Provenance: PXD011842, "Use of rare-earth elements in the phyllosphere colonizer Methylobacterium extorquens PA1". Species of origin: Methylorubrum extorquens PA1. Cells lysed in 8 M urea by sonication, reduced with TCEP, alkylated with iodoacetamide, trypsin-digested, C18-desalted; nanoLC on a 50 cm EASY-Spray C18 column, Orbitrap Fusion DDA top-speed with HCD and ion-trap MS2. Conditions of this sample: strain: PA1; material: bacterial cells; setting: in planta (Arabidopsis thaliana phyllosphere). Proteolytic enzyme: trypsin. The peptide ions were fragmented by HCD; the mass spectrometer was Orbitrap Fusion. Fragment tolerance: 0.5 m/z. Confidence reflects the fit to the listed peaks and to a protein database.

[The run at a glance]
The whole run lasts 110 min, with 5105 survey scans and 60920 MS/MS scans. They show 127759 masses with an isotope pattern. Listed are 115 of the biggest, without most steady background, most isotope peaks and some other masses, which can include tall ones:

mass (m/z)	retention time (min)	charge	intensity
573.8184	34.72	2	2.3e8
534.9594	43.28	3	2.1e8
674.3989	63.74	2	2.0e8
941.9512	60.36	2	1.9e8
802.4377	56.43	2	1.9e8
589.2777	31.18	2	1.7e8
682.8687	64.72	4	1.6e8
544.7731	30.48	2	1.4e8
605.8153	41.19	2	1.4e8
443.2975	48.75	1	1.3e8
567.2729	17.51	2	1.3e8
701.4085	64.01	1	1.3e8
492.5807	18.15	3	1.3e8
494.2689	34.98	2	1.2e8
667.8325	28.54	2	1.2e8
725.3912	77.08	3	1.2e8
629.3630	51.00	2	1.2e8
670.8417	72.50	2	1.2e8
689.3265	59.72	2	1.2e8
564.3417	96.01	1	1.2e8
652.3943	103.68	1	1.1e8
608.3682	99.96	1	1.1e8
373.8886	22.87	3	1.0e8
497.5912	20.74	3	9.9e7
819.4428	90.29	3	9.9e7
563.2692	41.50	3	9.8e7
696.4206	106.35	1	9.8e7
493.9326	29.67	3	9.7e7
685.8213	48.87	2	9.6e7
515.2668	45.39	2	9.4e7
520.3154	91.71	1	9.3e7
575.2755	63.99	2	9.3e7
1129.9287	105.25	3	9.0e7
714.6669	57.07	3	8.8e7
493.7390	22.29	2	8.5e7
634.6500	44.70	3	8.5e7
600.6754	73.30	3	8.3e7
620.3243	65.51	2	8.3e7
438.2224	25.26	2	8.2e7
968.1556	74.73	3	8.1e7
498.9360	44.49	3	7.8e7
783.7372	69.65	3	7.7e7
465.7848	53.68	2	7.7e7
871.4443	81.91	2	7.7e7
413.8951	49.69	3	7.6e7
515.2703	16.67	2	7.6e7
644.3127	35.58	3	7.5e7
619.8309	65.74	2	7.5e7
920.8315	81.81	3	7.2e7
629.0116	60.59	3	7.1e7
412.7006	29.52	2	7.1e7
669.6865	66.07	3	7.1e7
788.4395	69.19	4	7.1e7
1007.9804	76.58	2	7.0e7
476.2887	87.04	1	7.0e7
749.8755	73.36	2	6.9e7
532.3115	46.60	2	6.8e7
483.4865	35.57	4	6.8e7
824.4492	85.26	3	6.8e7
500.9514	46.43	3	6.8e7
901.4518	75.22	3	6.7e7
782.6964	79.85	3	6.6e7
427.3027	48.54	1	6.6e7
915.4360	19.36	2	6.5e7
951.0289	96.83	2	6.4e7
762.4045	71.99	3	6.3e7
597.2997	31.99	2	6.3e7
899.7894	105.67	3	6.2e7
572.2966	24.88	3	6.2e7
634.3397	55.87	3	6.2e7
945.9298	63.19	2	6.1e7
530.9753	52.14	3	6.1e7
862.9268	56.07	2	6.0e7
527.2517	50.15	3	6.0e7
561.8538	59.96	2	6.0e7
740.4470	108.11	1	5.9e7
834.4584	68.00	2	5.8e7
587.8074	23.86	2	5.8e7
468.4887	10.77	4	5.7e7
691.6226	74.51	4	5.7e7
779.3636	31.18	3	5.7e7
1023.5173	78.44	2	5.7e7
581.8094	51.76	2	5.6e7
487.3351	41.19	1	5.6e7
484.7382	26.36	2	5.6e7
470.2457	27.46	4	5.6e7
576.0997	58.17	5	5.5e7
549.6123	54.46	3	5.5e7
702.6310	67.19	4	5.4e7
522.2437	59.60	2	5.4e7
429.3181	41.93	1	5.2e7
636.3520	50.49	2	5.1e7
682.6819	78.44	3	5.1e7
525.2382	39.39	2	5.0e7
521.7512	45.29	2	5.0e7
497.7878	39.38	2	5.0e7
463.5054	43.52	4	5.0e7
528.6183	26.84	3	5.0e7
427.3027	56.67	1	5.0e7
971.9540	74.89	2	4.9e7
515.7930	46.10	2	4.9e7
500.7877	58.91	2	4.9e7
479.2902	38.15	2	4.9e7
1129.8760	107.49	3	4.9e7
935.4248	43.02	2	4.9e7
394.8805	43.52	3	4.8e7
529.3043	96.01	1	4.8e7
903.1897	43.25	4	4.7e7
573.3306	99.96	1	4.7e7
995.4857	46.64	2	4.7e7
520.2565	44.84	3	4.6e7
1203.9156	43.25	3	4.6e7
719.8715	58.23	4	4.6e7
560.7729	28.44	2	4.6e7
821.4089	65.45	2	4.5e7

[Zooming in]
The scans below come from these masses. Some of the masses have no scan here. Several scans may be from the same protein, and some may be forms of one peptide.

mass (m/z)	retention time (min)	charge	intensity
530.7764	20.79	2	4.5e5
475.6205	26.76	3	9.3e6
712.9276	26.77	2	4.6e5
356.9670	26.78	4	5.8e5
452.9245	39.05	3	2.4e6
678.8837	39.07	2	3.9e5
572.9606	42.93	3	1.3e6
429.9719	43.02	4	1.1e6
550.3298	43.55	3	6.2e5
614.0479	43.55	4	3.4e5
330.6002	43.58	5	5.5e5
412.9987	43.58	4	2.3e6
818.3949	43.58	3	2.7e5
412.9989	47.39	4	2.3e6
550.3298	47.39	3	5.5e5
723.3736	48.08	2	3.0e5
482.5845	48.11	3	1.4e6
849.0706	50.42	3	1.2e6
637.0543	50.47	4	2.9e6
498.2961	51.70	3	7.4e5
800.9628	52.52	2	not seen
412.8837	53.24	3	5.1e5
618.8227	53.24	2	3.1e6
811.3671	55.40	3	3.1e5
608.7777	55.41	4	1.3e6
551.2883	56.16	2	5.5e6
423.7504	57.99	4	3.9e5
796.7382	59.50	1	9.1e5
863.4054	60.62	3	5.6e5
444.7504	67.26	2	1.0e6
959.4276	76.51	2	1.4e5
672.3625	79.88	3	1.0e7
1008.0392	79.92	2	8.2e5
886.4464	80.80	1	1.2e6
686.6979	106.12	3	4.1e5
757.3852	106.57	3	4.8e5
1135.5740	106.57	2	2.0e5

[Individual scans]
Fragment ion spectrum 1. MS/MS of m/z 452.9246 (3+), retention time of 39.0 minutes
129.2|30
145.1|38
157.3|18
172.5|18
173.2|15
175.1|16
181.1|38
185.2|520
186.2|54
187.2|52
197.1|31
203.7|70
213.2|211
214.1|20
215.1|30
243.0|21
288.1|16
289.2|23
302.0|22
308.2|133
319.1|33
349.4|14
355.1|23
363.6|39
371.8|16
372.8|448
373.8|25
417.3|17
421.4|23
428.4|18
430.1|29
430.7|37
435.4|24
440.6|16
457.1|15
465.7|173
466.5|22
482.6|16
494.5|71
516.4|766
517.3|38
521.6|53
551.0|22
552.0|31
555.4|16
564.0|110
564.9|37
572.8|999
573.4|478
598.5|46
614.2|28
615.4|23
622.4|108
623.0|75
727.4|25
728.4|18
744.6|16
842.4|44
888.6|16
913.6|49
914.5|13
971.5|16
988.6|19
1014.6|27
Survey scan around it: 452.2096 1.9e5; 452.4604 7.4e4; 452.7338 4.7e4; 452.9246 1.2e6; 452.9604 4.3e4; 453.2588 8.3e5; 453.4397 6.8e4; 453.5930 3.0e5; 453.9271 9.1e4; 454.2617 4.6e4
Peak identities: 145.1 [y3 2+]; 185.2 [a2]; 213.2 [b2]; 215.1 [y2-NH3]; 289.2 [y3]; 308.2 [y6 2+ or b3-H2O]; 372.8 [y7 2+]; 465.7 [y9 2+]; 516.4 [y10 2+]; 572.8 [y11 2+]; 622.4 [y12 2+]
Assignment: LVITADEGLRGGR [0.99]

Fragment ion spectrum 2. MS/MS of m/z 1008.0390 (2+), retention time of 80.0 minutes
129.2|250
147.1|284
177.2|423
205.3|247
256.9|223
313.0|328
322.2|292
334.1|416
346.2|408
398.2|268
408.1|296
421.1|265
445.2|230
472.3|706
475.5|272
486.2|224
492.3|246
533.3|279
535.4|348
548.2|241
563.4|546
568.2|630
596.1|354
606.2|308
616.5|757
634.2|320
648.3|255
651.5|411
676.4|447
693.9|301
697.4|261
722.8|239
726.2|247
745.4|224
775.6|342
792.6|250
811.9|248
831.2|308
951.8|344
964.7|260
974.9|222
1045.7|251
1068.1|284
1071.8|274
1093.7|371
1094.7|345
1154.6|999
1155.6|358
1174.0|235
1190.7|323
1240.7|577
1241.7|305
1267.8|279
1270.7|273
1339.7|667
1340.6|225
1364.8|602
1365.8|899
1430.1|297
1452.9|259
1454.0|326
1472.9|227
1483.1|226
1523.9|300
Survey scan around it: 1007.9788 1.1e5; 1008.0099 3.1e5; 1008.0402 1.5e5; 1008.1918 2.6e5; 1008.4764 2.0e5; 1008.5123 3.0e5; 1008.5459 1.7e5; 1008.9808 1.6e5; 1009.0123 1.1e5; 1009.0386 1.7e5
Peak identities: 492.3 [b5]; 533.3 [y5]; 535.4 [a6]; 563.4 [b6]; 648.3 [y6]; 676.4 [b7]; 745.4 [y7]; 775.6 [b8]; 831.2 [y16 2+]; 951.8 [y19 2+]; 1093.7 [y11]; 1240.7 [y12]; 1241.7 [y12 iso1]; 1270.7 [b13]; 1339.7 [y13]; 1340.6 [y13 iso1]; 1452.9 [y14]; 1523.9 [y15]
Assignment: LGAIHAIVFGGFSPDSLASR [0.99]

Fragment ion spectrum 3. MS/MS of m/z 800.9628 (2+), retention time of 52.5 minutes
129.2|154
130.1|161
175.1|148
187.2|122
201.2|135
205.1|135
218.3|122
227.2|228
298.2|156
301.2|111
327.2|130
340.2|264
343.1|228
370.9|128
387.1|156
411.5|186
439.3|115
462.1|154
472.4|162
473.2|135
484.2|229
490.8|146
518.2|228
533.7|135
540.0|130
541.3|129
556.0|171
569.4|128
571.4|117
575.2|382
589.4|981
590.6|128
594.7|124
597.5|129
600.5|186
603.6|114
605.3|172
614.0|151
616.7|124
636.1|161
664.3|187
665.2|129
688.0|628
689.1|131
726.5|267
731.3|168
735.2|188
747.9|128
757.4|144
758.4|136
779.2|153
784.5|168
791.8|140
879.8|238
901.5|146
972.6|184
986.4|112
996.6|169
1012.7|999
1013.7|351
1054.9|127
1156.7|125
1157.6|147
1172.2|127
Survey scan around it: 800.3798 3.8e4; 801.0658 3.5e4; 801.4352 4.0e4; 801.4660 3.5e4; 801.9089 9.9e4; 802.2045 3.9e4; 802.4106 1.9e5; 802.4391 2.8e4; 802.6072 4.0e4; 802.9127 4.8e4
Peak identities: 175.1 [y1]; 298.2 [a3]; 484.2 [b5]; 571.4 [b6]; 589.4 [y5]; 590.6 [y5 iso1]; 1012.7 [b10]; 1013.7 [b10 iso1]
Assignment: VIIGTSAVRDPAFVR [0.90]

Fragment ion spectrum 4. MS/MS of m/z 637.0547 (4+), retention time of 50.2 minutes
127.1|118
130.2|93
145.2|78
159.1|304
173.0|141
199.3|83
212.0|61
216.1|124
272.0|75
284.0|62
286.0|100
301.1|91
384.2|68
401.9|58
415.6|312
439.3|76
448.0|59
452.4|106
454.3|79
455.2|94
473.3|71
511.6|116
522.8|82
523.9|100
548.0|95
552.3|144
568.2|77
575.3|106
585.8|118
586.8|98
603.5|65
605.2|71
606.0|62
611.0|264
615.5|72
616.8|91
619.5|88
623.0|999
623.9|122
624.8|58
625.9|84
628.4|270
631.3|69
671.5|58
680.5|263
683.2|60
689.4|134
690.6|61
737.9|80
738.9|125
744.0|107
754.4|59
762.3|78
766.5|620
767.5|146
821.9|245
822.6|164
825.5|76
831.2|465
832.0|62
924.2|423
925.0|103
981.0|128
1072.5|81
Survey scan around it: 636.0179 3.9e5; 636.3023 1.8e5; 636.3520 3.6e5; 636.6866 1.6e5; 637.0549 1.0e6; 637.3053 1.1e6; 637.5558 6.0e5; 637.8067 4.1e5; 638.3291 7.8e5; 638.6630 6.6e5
Peak identities: 145.2 [a2]; 159.1 [immonium W]; 173.0 [b2]; 284.0 [b3-NH3]; 301.1 [b3]; 384.2 [b4-H2O]; 439.3 [y3]; 455.2 [b5-H2O]; 473.3 [b5]; 511.6 [y13 3+]; 552.3 [y4]; 623.0 [y10 2+]; 680.5 [y11 2+]; 689.4 [y5]; 690.6 [y5 iso1]; 737.9 [y12 2+]; 766.5 [y13 2+]; 821.9 [b15 2+ or y14-H2O 2+]; 831.2 [y14 2+]; 924.2 [y15 2+]; 981.0 [y16 2+]; 1072.5 [y18 2+]
Assignment: GDQTAIIWEGDDPNESKHITYR [0.99]

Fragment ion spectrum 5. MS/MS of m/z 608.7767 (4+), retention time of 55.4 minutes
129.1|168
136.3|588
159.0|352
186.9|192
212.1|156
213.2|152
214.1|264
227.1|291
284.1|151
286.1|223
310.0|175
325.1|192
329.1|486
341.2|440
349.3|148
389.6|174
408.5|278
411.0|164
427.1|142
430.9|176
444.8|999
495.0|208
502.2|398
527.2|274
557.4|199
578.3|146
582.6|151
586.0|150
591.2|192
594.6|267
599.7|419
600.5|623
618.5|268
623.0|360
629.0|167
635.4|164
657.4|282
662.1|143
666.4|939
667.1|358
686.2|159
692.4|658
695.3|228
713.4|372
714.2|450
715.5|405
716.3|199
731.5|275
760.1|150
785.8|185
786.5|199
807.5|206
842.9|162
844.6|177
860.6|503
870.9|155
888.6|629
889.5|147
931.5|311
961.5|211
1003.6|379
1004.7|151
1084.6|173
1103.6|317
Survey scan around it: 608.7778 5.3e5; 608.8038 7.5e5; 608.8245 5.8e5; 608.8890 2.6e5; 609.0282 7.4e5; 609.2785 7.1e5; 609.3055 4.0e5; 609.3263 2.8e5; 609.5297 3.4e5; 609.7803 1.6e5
Peak identities: 129.1 [y1-H2O]; 136.3 [immonium Y]; 159.0 [immonium W]; 341.2 [y3]; 430.9 [y7 2+]; 444.8 [y12 3+]; 502.2 [b8 2+]; 527.2 [y5]; 594.6 [y10 2+]; 623.0 [y11 2+]; 666.4 [y12 2+]; 695.3 [y6-H2O]; 713.4 [y6]; 715.5 [b5]; 716.3 [b5 iso1]; 860.6 [b15 2+ or y7]; 961.5 [y8]
Assignment: YKEMYEASVSGPETFWGEHGK [0.99]

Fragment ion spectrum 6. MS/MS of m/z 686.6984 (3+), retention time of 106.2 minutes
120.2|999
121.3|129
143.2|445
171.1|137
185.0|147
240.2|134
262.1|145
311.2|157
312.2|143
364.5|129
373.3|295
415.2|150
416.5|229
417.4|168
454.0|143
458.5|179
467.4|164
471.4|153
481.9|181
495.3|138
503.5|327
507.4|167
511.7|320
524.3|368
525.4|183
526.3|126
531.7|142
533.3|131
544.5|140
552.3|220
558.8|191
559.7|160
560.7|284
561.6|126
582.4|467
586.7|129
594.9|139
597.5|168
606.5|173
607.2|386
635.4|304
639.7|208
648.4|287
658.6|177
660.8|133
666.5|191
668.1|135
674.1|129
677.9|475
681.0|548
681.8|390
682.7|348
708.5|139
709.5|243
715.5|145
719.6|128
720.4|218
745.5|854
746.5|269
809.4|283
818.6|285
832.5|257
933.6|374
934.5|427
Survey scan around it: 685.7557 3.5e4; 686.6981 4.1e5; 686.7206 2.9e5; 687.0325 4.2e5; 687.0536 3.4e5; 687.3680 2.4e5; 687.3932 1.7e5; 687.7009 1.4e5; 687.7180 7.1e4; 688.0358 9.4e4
Peak identities: nothing assigned
Assignment: not identified

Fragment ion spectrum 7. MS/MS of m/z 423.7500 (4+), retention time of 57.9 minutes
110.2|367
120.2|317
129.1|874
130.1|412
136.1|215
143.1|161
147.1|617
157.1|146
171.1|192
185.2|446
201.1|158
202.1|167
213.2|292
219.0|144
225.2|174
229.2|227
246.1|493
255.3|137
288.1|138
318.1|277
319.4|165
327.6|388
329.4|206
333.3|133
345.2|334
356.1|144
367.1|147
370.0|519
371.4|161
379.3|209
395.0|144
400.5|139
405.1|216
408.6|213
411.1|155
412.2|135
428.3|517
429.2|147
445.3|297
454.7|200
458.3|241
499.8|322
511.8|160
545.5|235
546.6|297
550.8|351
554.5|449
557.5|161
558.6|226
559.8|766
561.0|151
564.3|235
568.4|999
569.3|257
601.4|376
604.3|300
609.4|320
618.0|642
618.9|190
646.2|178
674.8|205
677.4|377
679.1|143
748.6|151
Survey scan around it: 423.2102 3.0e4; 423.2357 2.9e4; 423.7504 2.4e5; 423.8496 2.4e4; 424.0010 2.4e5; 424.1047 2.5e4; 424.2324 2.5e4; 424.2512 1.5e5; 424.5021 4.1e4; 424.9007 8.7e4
Peak identities: 110.2 [immonium H]; 129.1 [y1-H2O]; 147.1 [y1]; 157.1 [b2 2+]; 229.2 [y2-NH3]; 246.1 [y2]; 345.2 [y3]; 428.3 [b3]; 429.2 [b3 iso1]; 458.3 [y4]; 499.8 [b8 2+]; 557.5 [y5]; 568.4 [b9 2+]; 618.0 [b10 2+]
Assignment: (+43.01)-RLDKDLVDHVIVVK [0.85]

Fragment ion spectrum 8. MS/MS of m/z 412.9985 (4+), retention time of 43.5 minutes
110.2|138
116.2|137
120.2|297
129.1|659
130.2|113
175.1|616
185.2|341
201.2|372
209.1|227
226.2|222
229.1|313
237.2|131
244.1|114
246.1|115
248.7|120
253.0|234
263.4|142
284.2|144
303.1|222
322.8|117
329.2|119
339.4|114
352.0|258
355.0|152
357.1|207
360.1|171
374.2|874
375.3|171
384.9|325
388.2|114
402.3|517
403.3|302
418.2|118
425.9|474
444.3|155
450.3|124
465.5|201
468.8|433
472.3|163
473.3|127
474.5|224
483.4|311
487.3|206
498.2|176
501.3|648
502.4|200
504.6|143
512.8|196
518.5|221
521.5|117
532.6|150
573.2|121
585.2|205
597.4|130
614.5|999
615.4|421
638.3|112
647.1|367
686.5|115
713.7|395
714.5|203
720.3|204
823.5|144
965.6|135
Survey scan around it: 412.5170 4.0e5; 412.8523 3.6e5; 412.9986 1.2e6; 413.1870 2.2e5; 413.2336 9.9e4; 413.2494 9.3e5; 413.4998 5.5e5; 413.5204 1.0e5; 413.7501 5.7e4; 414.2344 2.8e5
Peak identities: 110.2 [immonium H]; 175.1 [y1]; 201.2 [a2]; 229.1 [b2]; 303.1 [y2]; 322.8 [y8 3+]; 329.2 [a3]; 357.1 [b3]; 402.3 [y3]; 425.9 [y7 2+]; 468.8 [b8 2+]; 472.3 [b4]; 474.5 [y12 3+ or y8-H2O 2+]; 483.4 [y8 2+ or y4-H2O]; 501.3 [y4]; 502.4 [y4 iso1]; 518.5 [b9 2+]; 597.4 [y5-NH3]; 614.5 [y5]; 615.4 [y5 iso1]; 647.1 [y11 2+]; 965.6 [y8]
Assignment: LDKDLVDHVIVVKR [0.99]

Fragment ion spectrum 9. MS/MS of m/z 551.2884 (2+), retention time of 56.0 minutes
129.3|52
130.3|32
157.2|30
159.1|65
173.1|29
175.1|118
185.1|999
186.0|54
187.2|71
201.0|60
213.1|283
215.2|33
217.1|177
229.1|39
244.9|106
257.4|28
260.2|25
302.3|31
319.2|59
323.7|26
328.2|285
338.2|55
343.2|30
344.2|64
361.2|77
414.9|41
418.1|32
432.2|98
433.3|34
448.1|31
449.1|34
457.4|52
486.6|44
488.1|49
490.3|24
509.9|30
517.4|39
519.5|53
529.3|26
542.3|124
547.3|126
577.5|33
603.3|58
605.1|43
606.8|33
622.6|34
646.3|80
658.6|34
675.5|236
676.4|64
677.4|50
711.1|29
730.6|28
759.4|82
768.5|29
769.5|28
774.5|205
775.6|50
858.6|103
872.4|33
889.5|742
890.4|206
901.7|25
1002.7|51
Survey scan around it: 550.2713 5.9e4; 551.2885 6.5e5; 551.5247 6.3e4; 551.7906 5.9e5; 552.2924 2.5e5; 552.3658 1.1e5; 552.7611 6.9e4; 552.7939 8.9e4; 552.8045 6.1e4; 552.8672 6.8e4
Peak identities: 159.1 [immonium W]; 175.1 [y1]; 185.1 [a2]; 213.1 [b2]; 328.2 [b3]; 343.2 [y2-H2O]; 344.2 [y2-NH3]; 361.2 [y2]; 432.2 [y3]; 433.3 [y3 iso1]; 529.3 [y4-H2O]; 542.3 [prec-H2O 2+]; 547.3 [y4]; 675.5 [y5]; 676.4 [y5 iso1]; 774.5 [y6]; 775.6 [y6 iso1]; 872.4 [y7-NH3]; 889.5 [y7]; 890.4 [y7 iso1]
Assignment: VIDVQDAWR [0.99]

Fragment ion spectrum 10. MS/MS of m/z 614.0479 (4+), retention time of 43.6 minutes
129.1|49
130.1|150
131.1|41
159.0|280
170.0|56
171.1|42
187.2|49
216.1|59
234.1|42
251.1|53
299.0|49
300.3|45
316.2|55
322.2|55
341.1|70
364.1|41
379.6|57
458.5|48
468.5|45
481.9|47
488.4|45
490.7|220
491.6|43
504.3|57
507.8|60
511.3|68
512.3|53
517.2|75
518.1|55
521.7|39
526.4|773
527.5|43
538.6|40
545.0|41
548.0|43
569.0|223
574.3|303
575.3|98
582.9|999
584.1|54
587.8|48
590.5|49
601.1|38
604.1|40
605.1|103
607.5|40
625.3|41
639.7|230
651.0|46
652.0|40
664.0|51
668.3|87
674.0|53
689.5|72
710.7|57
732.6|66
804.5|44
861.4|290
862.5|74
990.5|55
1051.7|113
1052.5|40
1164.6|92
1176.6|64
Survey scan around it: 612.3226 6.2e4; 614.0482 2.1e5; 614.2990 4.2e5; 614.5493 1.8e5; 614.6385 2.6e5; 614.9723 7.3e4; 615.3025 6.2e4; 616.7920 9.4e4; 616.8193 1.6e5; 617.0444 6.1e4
Peak identities: 129.1 [y1-H2O]; 130.1 [y1-NH3]; 159.0 [immonium W]; 234.1 [y2]; 251.1 [b2]; 322.2 [b3]; 490.7 [b9 2+]; 526.4 [b10 2+]; 574.3 [y5]; 575.3 [y5 iso1]; 582.9 [b11 2+]; 639.7 [b12 2+]; 689.5 [y6]; 732.6 [b13 2+]; 804.5 [y7]; 861.4 [y8]; 990.5 [y9]; 1051.7 [b10]; 1052.5 [b10 iso1]; 1164.6 [b11]; 1176.6 [y10]
Assignment: HLATRGDQTAIIWEGDDPNESK [0.99]

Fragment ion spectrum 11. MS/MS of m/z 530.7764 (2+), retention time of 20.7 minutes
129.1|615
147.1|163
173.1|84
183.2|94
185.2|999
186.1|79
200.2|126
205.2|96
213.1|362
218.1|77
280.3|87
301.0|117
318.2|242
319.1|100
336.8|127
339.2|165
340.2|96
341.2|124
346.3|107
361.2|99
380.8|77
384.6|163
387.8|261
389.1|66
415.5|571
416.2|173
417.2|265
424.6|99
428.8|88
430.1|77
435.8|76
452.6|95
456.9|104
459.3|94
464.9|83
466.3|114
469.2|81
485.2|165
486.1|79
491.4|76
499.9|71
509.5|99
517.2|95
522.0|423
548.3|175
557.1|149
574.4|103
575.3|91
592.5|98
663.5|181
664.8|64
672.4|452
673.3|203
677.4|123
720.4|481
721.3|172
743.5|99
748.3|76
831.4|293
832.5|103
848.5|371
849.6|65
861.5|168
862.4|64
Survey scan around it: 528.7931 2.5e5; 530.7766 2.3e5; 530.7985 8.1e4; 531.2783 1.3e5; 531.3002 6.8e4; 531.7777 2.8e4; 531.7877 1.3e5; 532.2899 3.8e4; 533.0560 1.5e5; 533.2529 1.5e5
Peak identities: 129.1 [y1-H2O]; 147.1 [y1]; 185.2 [a2]; 200.2 [y2-H2O]; 213.1 [b2]; 218.1 [y2]; 341.2 [b3]; 346.3 [y3]; 417.2 [y4]; 522.0 [prec-H2O 2+]; 548.3 [y5]; 663.5 [y6]; 720.4 [y7]; 721.3 [y7 iso1]; 848.5 [y8]; 849.6 [y8 iso1]
Assignment: LVQGDMAQAK [0.99]

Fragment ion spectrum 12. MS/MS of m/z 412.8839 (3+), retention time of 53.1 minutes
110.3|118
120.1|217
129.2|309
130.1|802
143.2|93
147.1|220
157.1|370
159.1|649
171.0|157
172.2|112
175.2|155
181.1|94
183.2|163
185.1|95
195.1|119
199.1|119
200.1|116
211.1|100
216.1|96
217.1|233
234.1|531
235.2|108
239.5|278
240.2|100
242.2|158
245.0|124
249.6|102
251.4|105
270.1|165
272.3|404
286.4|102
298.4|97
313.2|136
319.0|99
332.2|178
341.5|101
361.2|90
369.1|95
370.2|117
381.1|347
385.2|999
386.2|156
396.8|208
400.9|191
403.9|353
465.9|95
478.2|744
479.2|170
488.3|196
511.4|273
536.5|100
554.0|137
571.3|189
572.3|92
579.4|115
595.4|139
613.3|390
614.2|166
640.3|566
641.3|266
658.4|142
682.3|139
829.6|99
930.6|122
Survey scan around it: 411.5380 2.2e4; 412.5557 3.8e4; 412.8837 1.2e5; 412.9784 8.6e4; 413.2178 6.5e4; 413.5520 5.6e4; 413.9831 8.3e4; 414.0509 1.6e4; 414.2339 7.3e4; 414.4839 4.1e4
Peak identities: 120.1 [immonium F]; 129.2 [a1 or y1-H2O]; 147.1 [y1]; 159.1 [immonium W]; 216.1 [y2-H2O]; 217.1 [y2-NH3]; 234.1 [y2]; 242.2 [a2]; 270.1 [b2]; 286.4 [b4 2+]; 381.1 [y3]; 385.2 [b3]; 386.2 [b3 iso1]; 478.2 [y4]; 479.2 [y4 iso1]; 571.3 [b4]; 572.3 [b4 iso1]; 579.4 [y5]; 640.3 [b5-H2O]; 641.3 [b5-H2O iso1]; 658.4 [b5]
Assignment: RIDWSTPFSK [0.99]

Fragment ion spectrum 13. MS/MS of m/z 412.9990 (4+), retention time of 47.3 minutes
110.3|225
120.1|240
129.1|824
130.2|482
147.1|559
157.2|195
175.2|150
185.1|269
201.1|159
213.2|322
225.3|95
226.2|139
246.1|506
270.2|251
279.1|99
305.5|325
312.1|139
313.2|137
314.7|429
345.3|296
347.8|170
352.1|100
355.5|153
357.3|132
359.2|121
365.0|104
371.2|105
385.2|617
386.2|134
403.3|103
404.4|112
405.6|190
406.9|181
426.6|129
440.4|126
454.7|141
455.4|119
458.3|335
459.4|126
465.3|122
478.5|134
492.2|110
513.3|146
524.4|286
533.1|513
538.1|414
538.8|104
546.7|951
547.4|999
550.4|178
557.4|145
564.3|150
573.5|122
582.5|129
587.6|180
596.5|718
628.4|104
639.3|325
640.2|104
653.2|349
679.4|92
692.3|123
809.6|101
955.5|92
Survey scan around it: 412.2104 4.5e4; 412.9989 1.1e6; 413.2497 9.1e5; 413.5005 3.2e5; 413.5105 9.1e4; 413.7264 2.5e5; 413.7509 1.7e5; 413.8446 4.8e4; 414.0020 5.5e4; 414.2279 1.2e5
Compared with scan 7, the neutral mass is about 43.00 Da lighter. Shared peaks include that scan's y1, y2, y3, y4 and y5. Moved by the same mass, divided by the ion's charge: that scan's b3 to 385.2, b8 2+ to 478.5, b9 2+ to 546.7, b10 2+ to 596.5.
Peak identities: 129.1 [a1 or y1-H2O]; 147.1 [y1]; 246.1 [y2]; 270.2 [b2]; 314.7 [b5 2+]; 345.3 [y3]; 347.8 [y6 2+]; 371.2 [b6 2+]; 385.2 [b3]; 386.2 [b3 iso1]; 458.3 [y4]; 459.4 [y4 iso1]; 478.5 [b8 2+]; 513.3 [b4]; 546.7 [b9 2+]; 557.4 [y5]; 596.5 [b10 2+]; 628.4 [b5]; 653.2 [b11 2+]; 809.6 [y7]; 955.5 [b8]
Assignment: RLDKDLVDHVIVVK [0.99]

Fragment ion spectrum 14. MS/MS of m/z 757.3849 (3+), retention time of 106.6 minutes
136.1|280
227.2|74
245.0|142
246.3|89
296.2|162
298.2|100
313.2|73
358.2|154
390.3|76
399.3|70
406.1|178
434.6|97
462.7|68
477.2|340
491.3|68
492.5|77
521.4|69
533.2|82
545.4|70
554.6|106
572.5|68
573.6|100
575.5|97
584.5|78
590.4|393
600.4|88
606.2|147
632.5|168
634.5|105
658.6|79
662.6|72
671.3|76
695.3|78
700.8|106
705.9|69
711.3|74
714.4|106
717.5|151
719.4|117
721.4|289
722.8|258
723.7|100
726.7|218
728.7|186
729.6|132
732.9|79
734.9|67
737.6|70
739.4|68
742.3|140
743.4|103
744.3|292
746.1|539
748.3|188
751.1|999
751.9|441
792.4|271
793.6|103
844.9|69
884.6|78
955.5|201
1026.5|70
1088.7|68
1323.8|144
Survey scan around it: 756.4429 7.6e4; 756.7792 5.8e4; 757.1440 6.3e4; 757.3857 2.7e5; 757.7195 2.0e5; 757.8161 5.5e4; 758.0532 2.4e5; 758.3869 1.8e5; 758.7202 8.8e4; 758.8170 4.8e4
Peak identities: 136.1 [immonium Y]; 246.3 [y2]; 406.1 [y3]; 477.2 [y4]; 590.4 [b5 or y5]; 658.6 [b12 2+]; 662.6 [y12 2+]; 721.4 [y6]; 751.1 [prec-H2O 3+]; 792.4 [y7]; 793.6 [y7 iso1]; 955.5 [y8]; 1323.8 [y12]
Assignment: VTLYLPM(+15.99)IPEAAYAMLAC(+57.02)AR [0.90]

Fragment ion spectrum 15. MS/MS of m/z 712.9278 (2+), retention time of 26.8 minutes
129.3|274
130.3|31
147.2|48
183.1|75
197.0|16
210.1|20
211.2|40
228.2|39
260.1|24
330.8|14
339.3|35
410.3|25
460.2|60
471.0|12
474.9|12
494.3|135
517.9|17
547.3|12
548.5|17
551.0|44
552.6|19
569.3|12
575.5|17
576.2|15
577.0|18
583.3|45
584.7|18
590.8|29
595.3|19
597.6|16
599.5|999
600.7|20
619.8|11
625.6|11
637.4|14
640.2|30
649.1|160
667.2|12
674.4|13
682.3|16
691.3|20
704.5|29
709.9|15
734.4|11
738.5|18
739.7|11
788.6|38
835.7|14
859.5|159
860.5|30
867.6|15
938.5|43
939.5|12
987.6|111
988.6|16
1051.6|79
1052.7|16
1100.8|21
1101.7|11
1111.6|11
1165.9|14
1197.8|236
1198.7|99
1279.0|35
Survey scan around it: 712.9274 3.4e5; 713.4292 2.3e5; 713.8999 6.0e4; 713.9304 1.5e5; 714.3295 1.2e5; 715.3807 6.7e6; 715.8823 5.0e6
Peak identities: 129.3 [y1-H2O]; 147.2 [y1]; 211.2 [b2-NH3]; 228.2 [b2]; 410.3 [a4]; 460.2 [y4]; 494.3 [y9 2+]; 551.0 [y10 2+]; 599.5 [y11 2+]; 649.1 [y12 2+]; 788.6 [y7]; 859.5 [y8]; 860.5 [y8 iso1]; 987.6 [y9]; 988.6 [y9 iso1]; 1100.8 [y10]; 1101.7 [y10 iso1]; 1197.8 [y11]; 1198.7 [y11 iso1]
Assignment: KVPLKANVDEAIK [0.99]

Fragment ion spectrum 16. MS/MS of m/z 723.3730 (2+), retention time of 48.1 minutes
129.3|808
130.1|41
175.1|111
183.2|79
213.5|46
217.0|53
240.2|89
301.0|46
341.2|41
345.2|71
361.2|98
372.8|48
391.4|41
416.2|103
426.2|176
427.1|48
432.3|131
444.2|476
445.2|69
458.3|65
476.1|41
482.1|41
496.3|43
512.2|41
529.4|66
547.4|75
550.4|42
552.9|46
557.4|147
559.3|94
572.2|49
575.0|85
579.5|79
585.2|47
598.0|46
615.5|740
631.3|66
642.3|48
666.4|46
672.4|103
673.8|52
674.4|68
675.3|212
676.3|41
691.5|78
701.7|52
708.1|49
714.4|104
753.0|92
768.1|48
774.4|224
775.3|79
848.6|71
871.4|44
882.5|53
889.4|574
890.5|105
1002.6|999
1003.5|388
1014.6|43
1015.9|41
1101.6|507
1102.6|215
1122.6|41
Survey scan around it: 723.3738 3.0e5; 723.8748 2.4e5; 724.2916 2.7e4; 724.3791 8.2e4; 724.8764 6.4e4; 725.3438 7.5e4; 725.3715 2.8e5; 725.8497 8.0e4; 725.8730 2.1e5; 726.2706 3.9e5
Compared with scan 9, the neutral mass is about 344.17 Da heavier. The peaks in common include scan 9's y1, y2, y3, y4, y5, y6 and y7. Moved by the same mass: that scan's b2 to 557.4 (b5 here), b3 to 672.4 (b6 here).
Peak identities: 175.1 [y1]; 217.0 [b2]; 345.2 [b3]; 361.2 [y2]; 416.2 [a4]; 426.2 [b4-H2O]; 427.1 [b4-H2O iso1]; 432.3 [y3]; 444.2 [b4]; 445.2 [b4 iso1]; 529.4 [a5]; 547.4 [y4]; 557.4 [b5]; 615.5 [y10 2+]; 672.4 [b6]; 675.3 [y5]; 676.3 [y5 iso1]; 714.4 [prec-H2O 2+]; 774.4 [y6]; 775.3 [y6 iso1]; 882.5 [b8-NH3]; 889.4 [y7]; 890.5 [y7 iso1]; 1002.6 [y8]; 1003.5 [y8 iso1]; 1014.6 [b9]; 1101.6 [y9]; 1102.6 [y9 iso1]
Assignment: SEKVIDVQDAWR [0.99]

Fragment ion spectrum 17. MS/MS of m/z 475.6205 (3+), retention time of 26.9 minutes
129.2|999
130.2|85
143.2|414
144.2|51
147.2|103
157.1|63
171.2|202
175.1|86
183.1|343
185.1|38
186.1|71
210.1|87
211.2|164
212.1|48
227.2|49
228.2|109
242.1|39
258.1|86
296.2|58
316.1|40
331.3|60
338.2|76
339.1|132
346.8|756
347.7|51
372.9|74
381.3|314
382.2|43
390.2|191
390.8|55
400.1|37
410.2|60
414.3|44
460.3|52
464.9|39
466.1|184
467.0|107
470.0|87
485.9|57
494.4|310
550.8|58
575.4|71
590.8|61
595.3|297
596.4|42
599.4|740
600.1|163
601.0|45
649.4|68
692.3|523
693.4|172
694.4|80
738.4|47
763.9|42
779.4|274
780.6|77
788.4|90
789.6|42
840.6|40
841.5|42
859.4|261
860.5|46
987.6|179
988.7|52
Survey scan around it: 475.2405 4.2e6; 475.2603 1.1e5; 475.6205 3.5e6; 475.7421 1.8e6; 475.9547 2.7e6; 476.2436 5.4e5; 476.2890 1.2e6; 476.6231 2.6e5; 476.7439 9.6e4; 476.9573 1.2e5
Same neutral mass as scan 15, at another charge and at about the same time. The peaks in common include that scan's y1, y4, y7, y8, y9, y9 2+, y10 2+ and y11 2+.
Peak identities: 129.2 [y1-H2O]; 147.2 [y1]; 211.2 [b2-NH3]; 228.2 [b2]; 331.3 [y3]; 460.3 [y4]; 470.0 [prec-H2O 3+]; 494.4 [y9 2+]; 550.8 [y10 2+]; 575.4 [y5]; 599.4 [y11 2+]; 788.4 [y7]; 789.6 [y7 iso1]; 841.5 [y8-H2O]; 859.4 [y8]; 860.5 [y8 iso1]; 987.6 [y9]; 988.7 [y9 iso1]
Assignment: KVPLKANVDEAIK [0.99]

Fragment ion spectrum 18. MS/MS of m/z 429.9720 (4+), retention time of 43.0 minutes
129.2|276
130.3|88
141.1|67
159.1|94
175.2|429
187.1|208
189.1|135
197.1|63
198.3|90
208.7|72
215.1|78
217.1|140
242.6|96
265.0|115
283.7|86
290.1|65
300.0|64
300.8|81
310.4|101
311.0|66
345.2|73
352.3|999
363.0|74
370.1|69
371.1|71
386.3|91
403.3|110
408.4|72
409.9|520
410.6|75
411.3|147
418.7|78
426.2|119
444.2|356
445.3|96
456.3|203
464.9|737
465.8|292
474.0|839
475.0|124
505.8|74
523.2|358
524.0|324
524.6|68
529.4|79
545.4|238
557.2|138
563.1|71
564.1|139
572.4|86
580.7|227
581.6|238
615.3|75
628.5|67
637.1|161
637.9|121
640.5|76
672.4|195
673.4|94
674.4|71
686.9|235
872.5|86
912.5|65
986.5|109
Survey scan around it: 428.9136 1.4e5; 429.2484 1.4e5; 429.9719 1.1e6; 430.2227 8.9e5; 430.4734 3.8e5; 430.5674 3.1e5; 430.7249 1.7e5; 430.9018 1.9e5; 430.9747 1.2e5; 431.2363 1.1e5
Compared with scan 16, this peptide measures about 271.13 Da heavier. The peaks in common include that scan's b2, b3, b4, b5, b6 and y1.
Peak identities: 159.1 [immonium W]; 175.2 [y1]; 189.1 [a2]; 217.1 [b2]; 290.1 [y2]; 345.2 [b3]; 352.3 [y5 2+]; 386.3 [b7 2+]; 409.9 [y6 2+]; 426.2 [b4-H2O]; 444.2 [b4]; 445.3 [b4 iso1]; 464.9 [y7-H2O 2+]; 474.0 [y7 2+]; 523.2 [y8 2+]; 529.4 [a5]; 557.2 [b5]; 580.7 [y9 2+]; 615.3 [y4-NH3]; 637.1 [y10 2+]; 672.4 [b6]; 673.4 [b6 iso1]; 686.9 [y11 2+]
Assignment: SEKVIDVQDAWRDR [0.99]

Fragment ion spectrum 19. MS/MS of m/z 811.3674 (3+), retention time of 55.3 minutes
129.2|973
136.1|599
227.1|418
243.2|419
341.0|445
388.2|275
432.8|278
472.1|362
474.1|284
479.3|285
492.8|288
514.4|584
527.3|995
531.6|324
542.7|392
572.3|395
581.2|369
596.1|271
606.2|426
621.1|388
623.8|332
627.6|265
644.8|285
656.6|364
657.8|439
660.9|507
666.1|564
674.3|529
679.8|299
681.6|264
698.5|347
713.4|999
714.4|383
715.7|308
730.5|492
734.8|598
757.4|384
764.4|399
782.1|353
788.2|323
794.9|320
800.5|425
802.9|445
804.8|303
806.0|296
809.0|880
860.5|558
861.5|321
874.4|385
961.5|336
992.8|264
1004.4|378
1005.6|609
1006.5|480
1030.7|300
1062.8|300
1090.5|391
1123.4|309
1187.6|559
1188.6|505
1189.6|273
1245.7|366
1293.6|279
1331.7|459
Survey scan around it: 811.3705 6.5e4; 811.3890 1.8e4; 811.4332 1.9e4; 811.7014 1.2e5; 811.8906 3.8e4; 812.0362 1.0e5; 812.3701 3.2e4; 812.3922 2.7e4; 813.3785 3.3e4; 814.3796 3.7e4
The same neutral mass as scan 5, at another charge and at about the same time. The peaks in common include that scan's y5, y6 and y8.
Peak identities: 129.2 [y1-H2O]; 136.1 [immonium Y]; 492.8 [b8-H2O 2+]; 527.3 [y5]; 623.8 [b11 2+]; 627.6 [y17 3+]; 713.4 [y6]; 714.4 [y6 iso1]; 757.4 [y20 3+]; 794.9 [y15 2+]; 860.5 [y7]; 861.5 [y7 iso1]; 961.5 [y8]; 1090.5 [y9]; 1187.6 [y10]; 1245.7 [b11]; 1331.7 [y12]
Assignment: YKEMYEASVSGPETFWGEHGK [0.99]

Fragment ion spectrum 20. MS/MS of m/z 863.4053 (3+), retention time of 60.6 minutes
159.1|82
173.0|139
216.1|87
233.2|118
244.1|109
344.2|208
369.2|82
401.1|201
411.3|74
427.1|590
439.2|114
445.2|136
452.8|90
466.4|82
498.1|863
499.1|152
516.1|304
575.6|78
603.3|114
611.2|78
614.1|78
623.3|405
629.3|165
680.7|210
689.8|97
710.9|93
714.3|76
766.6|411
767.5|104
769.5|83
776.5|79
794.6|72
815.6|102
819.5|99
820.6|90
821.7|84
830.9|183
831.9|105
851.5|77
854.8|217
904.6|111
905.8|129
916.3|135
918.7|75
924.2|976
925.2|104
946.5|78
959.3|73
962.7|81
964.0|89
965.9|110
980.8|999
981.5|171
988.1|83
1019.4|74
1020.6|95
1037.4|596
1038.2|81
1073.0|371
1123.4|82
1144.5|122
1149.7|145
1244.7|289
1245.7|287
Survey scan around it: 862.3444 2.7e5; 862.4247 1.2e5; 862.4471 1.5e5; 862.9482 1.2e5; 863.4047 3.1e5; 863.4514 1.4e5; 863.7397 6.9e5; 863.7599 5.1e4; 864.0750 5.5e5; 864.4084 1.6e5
Compared with scan 4, this peptide measures about 43.00 Da heavier. Shared peaks include that scan's y3, y10 2+, y11 2+, y13 2+, y14 2+, y15 2+, y16 2+ and y18 2+. Shifted by that mass: that scan's b2 to 216.1, b3 to 344.2, b5 to 516.1.
Peak identities: 159.1 [immonium W]; 216.1 [b2]; 344.2 [b3]; 427.1 [b4-H2O]; 439.2 [y3]; 445.2 [b4]; 452.8 [y7 2+]; 516.1 [b5]; 623.3 [y10 2+]; 629.3 [b6]; 680.7 [y11 2+]; 714.3 [a7]; 766.6 [y13 2+]; 769.5 [b14-H2O 2+]; 830.9 [y14 2+]; 904.6 [y7]; 924.2 [y15 2+]; 980.8 [y16 2+]; 1019.4 [b18 2+]; 1037.4 [y17 2+]; 1073.0 [y18 2+]; 1123.4 [y19 2+]; 1244.7 [y10]
Assignment: (+43.01)-GDQTAIIWEGDDPNESKHITYR [0.75]

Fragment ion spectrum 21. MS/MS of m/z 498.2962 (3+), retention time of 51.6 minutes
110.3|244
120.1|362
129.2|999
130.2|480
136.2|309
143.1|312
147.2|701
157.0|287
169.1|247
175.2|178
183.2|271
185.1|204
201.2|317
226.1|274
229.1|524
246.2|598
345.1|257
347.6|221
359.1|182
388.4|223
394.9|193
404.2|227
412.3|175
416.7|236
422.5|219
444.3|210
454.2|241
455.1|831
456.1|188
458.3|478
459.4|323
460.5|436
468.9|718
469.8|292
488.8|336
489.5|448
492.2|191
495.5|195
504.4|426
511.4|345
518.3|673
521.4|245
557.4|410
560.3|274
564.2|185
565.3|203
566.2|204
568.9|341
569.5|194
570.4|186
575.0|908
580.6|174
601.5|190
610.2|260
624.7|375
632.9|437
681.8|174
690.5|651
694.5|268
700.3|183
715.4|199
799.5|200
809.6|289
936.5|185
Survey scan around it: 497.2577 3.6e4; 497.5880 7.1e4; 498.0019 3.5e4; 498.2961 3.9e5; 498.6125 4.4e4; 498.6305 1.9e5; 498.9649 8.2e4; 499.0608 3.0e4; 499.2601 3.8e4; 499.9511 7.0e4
Relative to scan 8, this peptide measures about 156.10 Da lighter. The peaks in common include scan 8's b2, b8 2+ and b9 2+. Moved by the same mass: that scan's y2 to 147.2 (y1 here), y3 to 246.2 (y2 here), y4 to 345.1 (y3 here), y5 to 458.3 (y4 here), y8 to 809.6 (y7 here).
Peak identities: 129.2 [y1-H2O]; 147.2 [y1]; 201.2 [a2]; 229.1 [b2]; 246.2 [y2]; 345.1 [y3]; 422.5 [y11 3+]; 455.1 [y8 2+]; 458.3 [y4]; 468.9 [b8 2+]; 511.4 [y9 2+]; 518.3 [b9 2+]; 557.4 [y5]; 568.9 [y10 2+]; 575.0 [b10 2+]; 624.7 [b11 2+]; 632.9 [y11 2+]; 690.5 [y12 2+]; 694.5 [y6]; 799.5 [b7]; 809.6 [y7]; 936.5 [b8]
Assignment: LDKDLVDHVIVVK [0.99]

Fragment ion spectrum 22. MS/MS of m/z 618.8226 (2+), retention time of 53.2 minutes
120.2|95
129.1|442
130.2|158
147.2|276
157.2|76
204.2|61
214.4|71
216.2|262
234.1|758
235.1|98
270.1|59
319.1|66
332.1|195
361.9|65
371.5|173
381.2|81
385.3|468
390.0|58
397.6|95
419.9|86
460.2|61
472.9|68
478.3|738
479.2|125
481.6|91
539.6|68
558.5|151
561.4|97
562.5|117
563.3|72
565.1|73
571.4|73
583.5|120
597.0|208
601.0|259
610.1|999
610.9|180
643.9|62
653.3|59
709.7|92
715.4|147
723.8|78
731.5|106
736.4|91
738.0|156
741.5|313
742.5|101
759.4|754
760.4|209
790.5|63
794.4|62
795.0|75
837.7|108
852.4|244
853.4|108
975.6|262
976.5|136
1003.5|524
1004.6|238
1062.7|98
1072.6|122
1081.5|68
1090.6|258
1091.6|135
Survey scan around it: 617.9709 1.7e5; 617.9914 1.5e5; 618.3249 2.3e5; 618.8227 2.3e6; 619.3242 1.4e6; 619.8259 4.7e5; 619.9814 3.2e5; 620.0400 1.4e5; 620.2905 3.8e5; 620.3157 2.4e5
Same neutral mass as scan 12, in a different charge state and at about the same time. Shared peaks include scan 12's b2, b3, b4, y1, y2, y3 and y4.
Peak identities: 120.2 [immonium F]; 129.1 [a1]; 147.2 [y1]; 216.2 [y2-H2O]; 234.1 [y2]; 270.1 [b2]; 381.2 [y3]; 385.3 [b3]; 460.2 [y4-H2O]; 478.3 [y4]; 479.2 [y4 iso1]; 571.4 [b4]; 610.1 [prec-H2O 2+]; 759.4 [b6]; 760.4 [b6 iso1]; 852.4 [y7]; 853.4 [y7 iso1]; 1003.5 [b8]; 1004.6 [b8 iso1]; 1090.6 [b9]; 1091.6 [b9 iso1]
Assignment: RIDWSTPFSK [0.99]

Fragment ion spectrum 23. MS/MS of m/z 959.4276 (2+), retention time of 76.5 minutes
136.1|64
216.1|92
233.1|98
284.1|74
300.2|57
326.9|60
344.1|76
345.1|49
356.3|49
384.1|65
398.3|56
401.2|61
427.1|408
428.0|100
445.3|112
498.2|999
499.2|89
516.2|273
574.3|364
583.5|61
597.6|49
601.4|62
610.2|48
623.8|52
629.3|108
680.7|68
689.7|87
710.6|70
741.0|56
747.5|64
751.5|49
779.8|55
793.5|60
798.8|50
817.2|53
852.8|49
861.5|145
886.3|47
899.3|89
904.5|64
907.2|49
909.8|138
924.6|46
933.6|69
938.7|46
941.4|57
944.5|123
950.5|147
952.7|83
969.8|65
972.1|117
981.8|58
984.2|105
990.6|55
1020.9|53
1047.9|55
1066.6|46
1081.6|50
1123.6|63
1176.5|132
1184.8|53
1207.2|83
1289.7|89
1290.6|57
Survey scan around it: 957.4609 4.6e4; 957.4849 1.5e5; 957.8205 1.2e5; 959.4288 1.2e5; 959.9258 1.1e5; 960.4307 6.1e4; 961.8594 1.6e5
Relative to scan 10, this peptide measures about 535.32 Da lighter. The peaks in common include that scan's y5, y8, y9 and y10. Shifted by that mass: scan 10's b10 to 516.2 (b5 here), b11 to 629.3 (b6 here).
Peak identities: 216.1 [b2]; 344.1 [b3]; 427.1 [b4-H2O]; 428.0 [b4-H2O iso1]; 445.3 [b4]; 498.2 [b5-H2O]; 516.2 [b5]; 574.3 [y5]; 601.4 [a6]; 629.3 [b6]; 861.5 [y8]; 909.8 [y16 2+]; 950.5 [prec-H2O 2+]; 990.6 [y9]; 1176.5 [y10]; 1289.7 [y11]; 1290.6 [y11 iso1]
Assignment: (+43.01)-GDQTAIIWEGDDPNESK [0.85]

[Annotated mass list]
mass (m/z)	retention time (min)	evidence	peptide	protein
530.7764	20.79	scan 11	LVQGDMAQAK	hisA
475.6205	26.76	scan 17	KVPLKANVDEAIK	acsA
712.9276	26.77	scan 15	KVPLKANVDEAIK	acsA
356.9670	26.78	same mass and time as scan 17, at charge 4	KVPLKANVDEAIK	acsA
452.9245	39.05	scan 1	LVITADEGLRGGR	acsA
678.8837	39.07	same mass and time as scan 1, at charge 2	LVITADEGLRGGR	acsA
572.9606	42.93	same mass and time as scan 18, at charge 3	SEKVIDVQDAWRDR	acsA
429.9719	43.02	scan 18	SEKVIDVQDAWRDR	acsA
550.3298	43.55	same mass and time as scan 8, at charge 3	LDKDLVDHVIVVKR	acsA
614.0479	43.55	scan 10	HLATRGDQTAIIWEGDDPNESK	acsA
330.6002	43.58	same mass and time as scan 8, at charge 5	LDKDLVDHVIVVKR	acsA
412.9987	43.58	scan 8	LDKDLVDHVIVVKR	acsA
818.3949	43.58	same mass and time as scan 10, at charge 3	HLATRGDQTAIIWEGDDPNESK	acsA
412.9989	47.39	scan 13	RLDKDLVDHVIVVK	acsA
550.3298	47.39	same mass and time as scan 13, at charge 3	RLDKDLVDHVIVVK	acsA
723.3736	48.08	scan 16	SEKVIDVQDAWR	acsA
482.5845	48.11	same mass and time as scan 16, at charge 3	SEKVIDVQDAWR	acsA
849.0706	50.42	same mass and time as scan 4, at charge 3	GDQTAIIWEGDDPNESKHITYR	acsA
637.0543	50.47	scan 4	GDQTAIIWEGDDPNESKHITYR	acsA
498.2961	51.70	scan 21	LDKDLVDHVIVVK	acsA
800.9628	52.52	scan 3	VIIGTSAVRDPAFVR	hisA
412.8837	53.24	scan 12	RIDWSTPFSK	acsA
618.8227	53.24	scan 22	RIDWSTPFSK	acsA
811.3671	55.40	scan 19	YKEMYEASVSGPETFWGEHGK	acsA
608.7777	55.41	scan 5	YKEMYEASVSGPETFWGEHGK	acsA
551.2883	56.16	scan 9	VIDVQDAWR	acsA
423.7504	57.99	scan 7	(+43.01)-RLDKDLVDHVIVVK	acsA
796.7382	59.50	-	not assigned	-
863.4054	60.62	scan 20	(+43.01)-GDQTAIIWEGDDPNESKHITYR (uncertain)	acsA, if the peptide is right
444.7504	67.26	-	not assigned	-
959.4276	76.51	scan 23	(+43.01)-GDQTAIIWEGDDPNESK	acsA
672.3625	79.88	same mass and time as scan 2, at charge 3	LGAIHAIVFGGFSPDSLASR	acsA
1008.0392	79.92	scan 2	LGAIHAIVFGGFSPDSLASR	acsA
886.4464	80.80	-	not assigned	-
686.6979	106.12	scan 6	not assigned	-
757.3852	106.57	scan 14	VTLYLPM(+15.99)IPEAAYAMLAC(+57.02)AR	acsA
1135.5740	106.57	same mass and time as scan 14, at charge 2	VTLYLPM(+15.99)IPEAAYAMLAC(+57.02)AR	acsA

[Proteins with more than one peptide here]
- Scans 1, 2, 4, 5, 7, 8, 9, 10, 12, 13, 14, 15, 16, 17, 18, 19, 21, 22 and 23: 15 peptides of Acetyl-coenzyme A synthetase (acsA, A9W5V0, Methylorubrum extorquens). These scans cover residues 2-15, 23-53, 84-110, 134-173 and 181-221 of its 649 residues. Scan 20 may belong here too.
- Scans 3 and 11: 2 peptides of 1-(5-phosphoribosyl)-5-[(5-phosphoribosylamino)methylideneamino] imidazole-4-carboxamide isomerase (hisA, A0A1S1P8S8, Methylorubrum extorquens). These scans cover residues 17-26 and 100-114 of its 255 residues.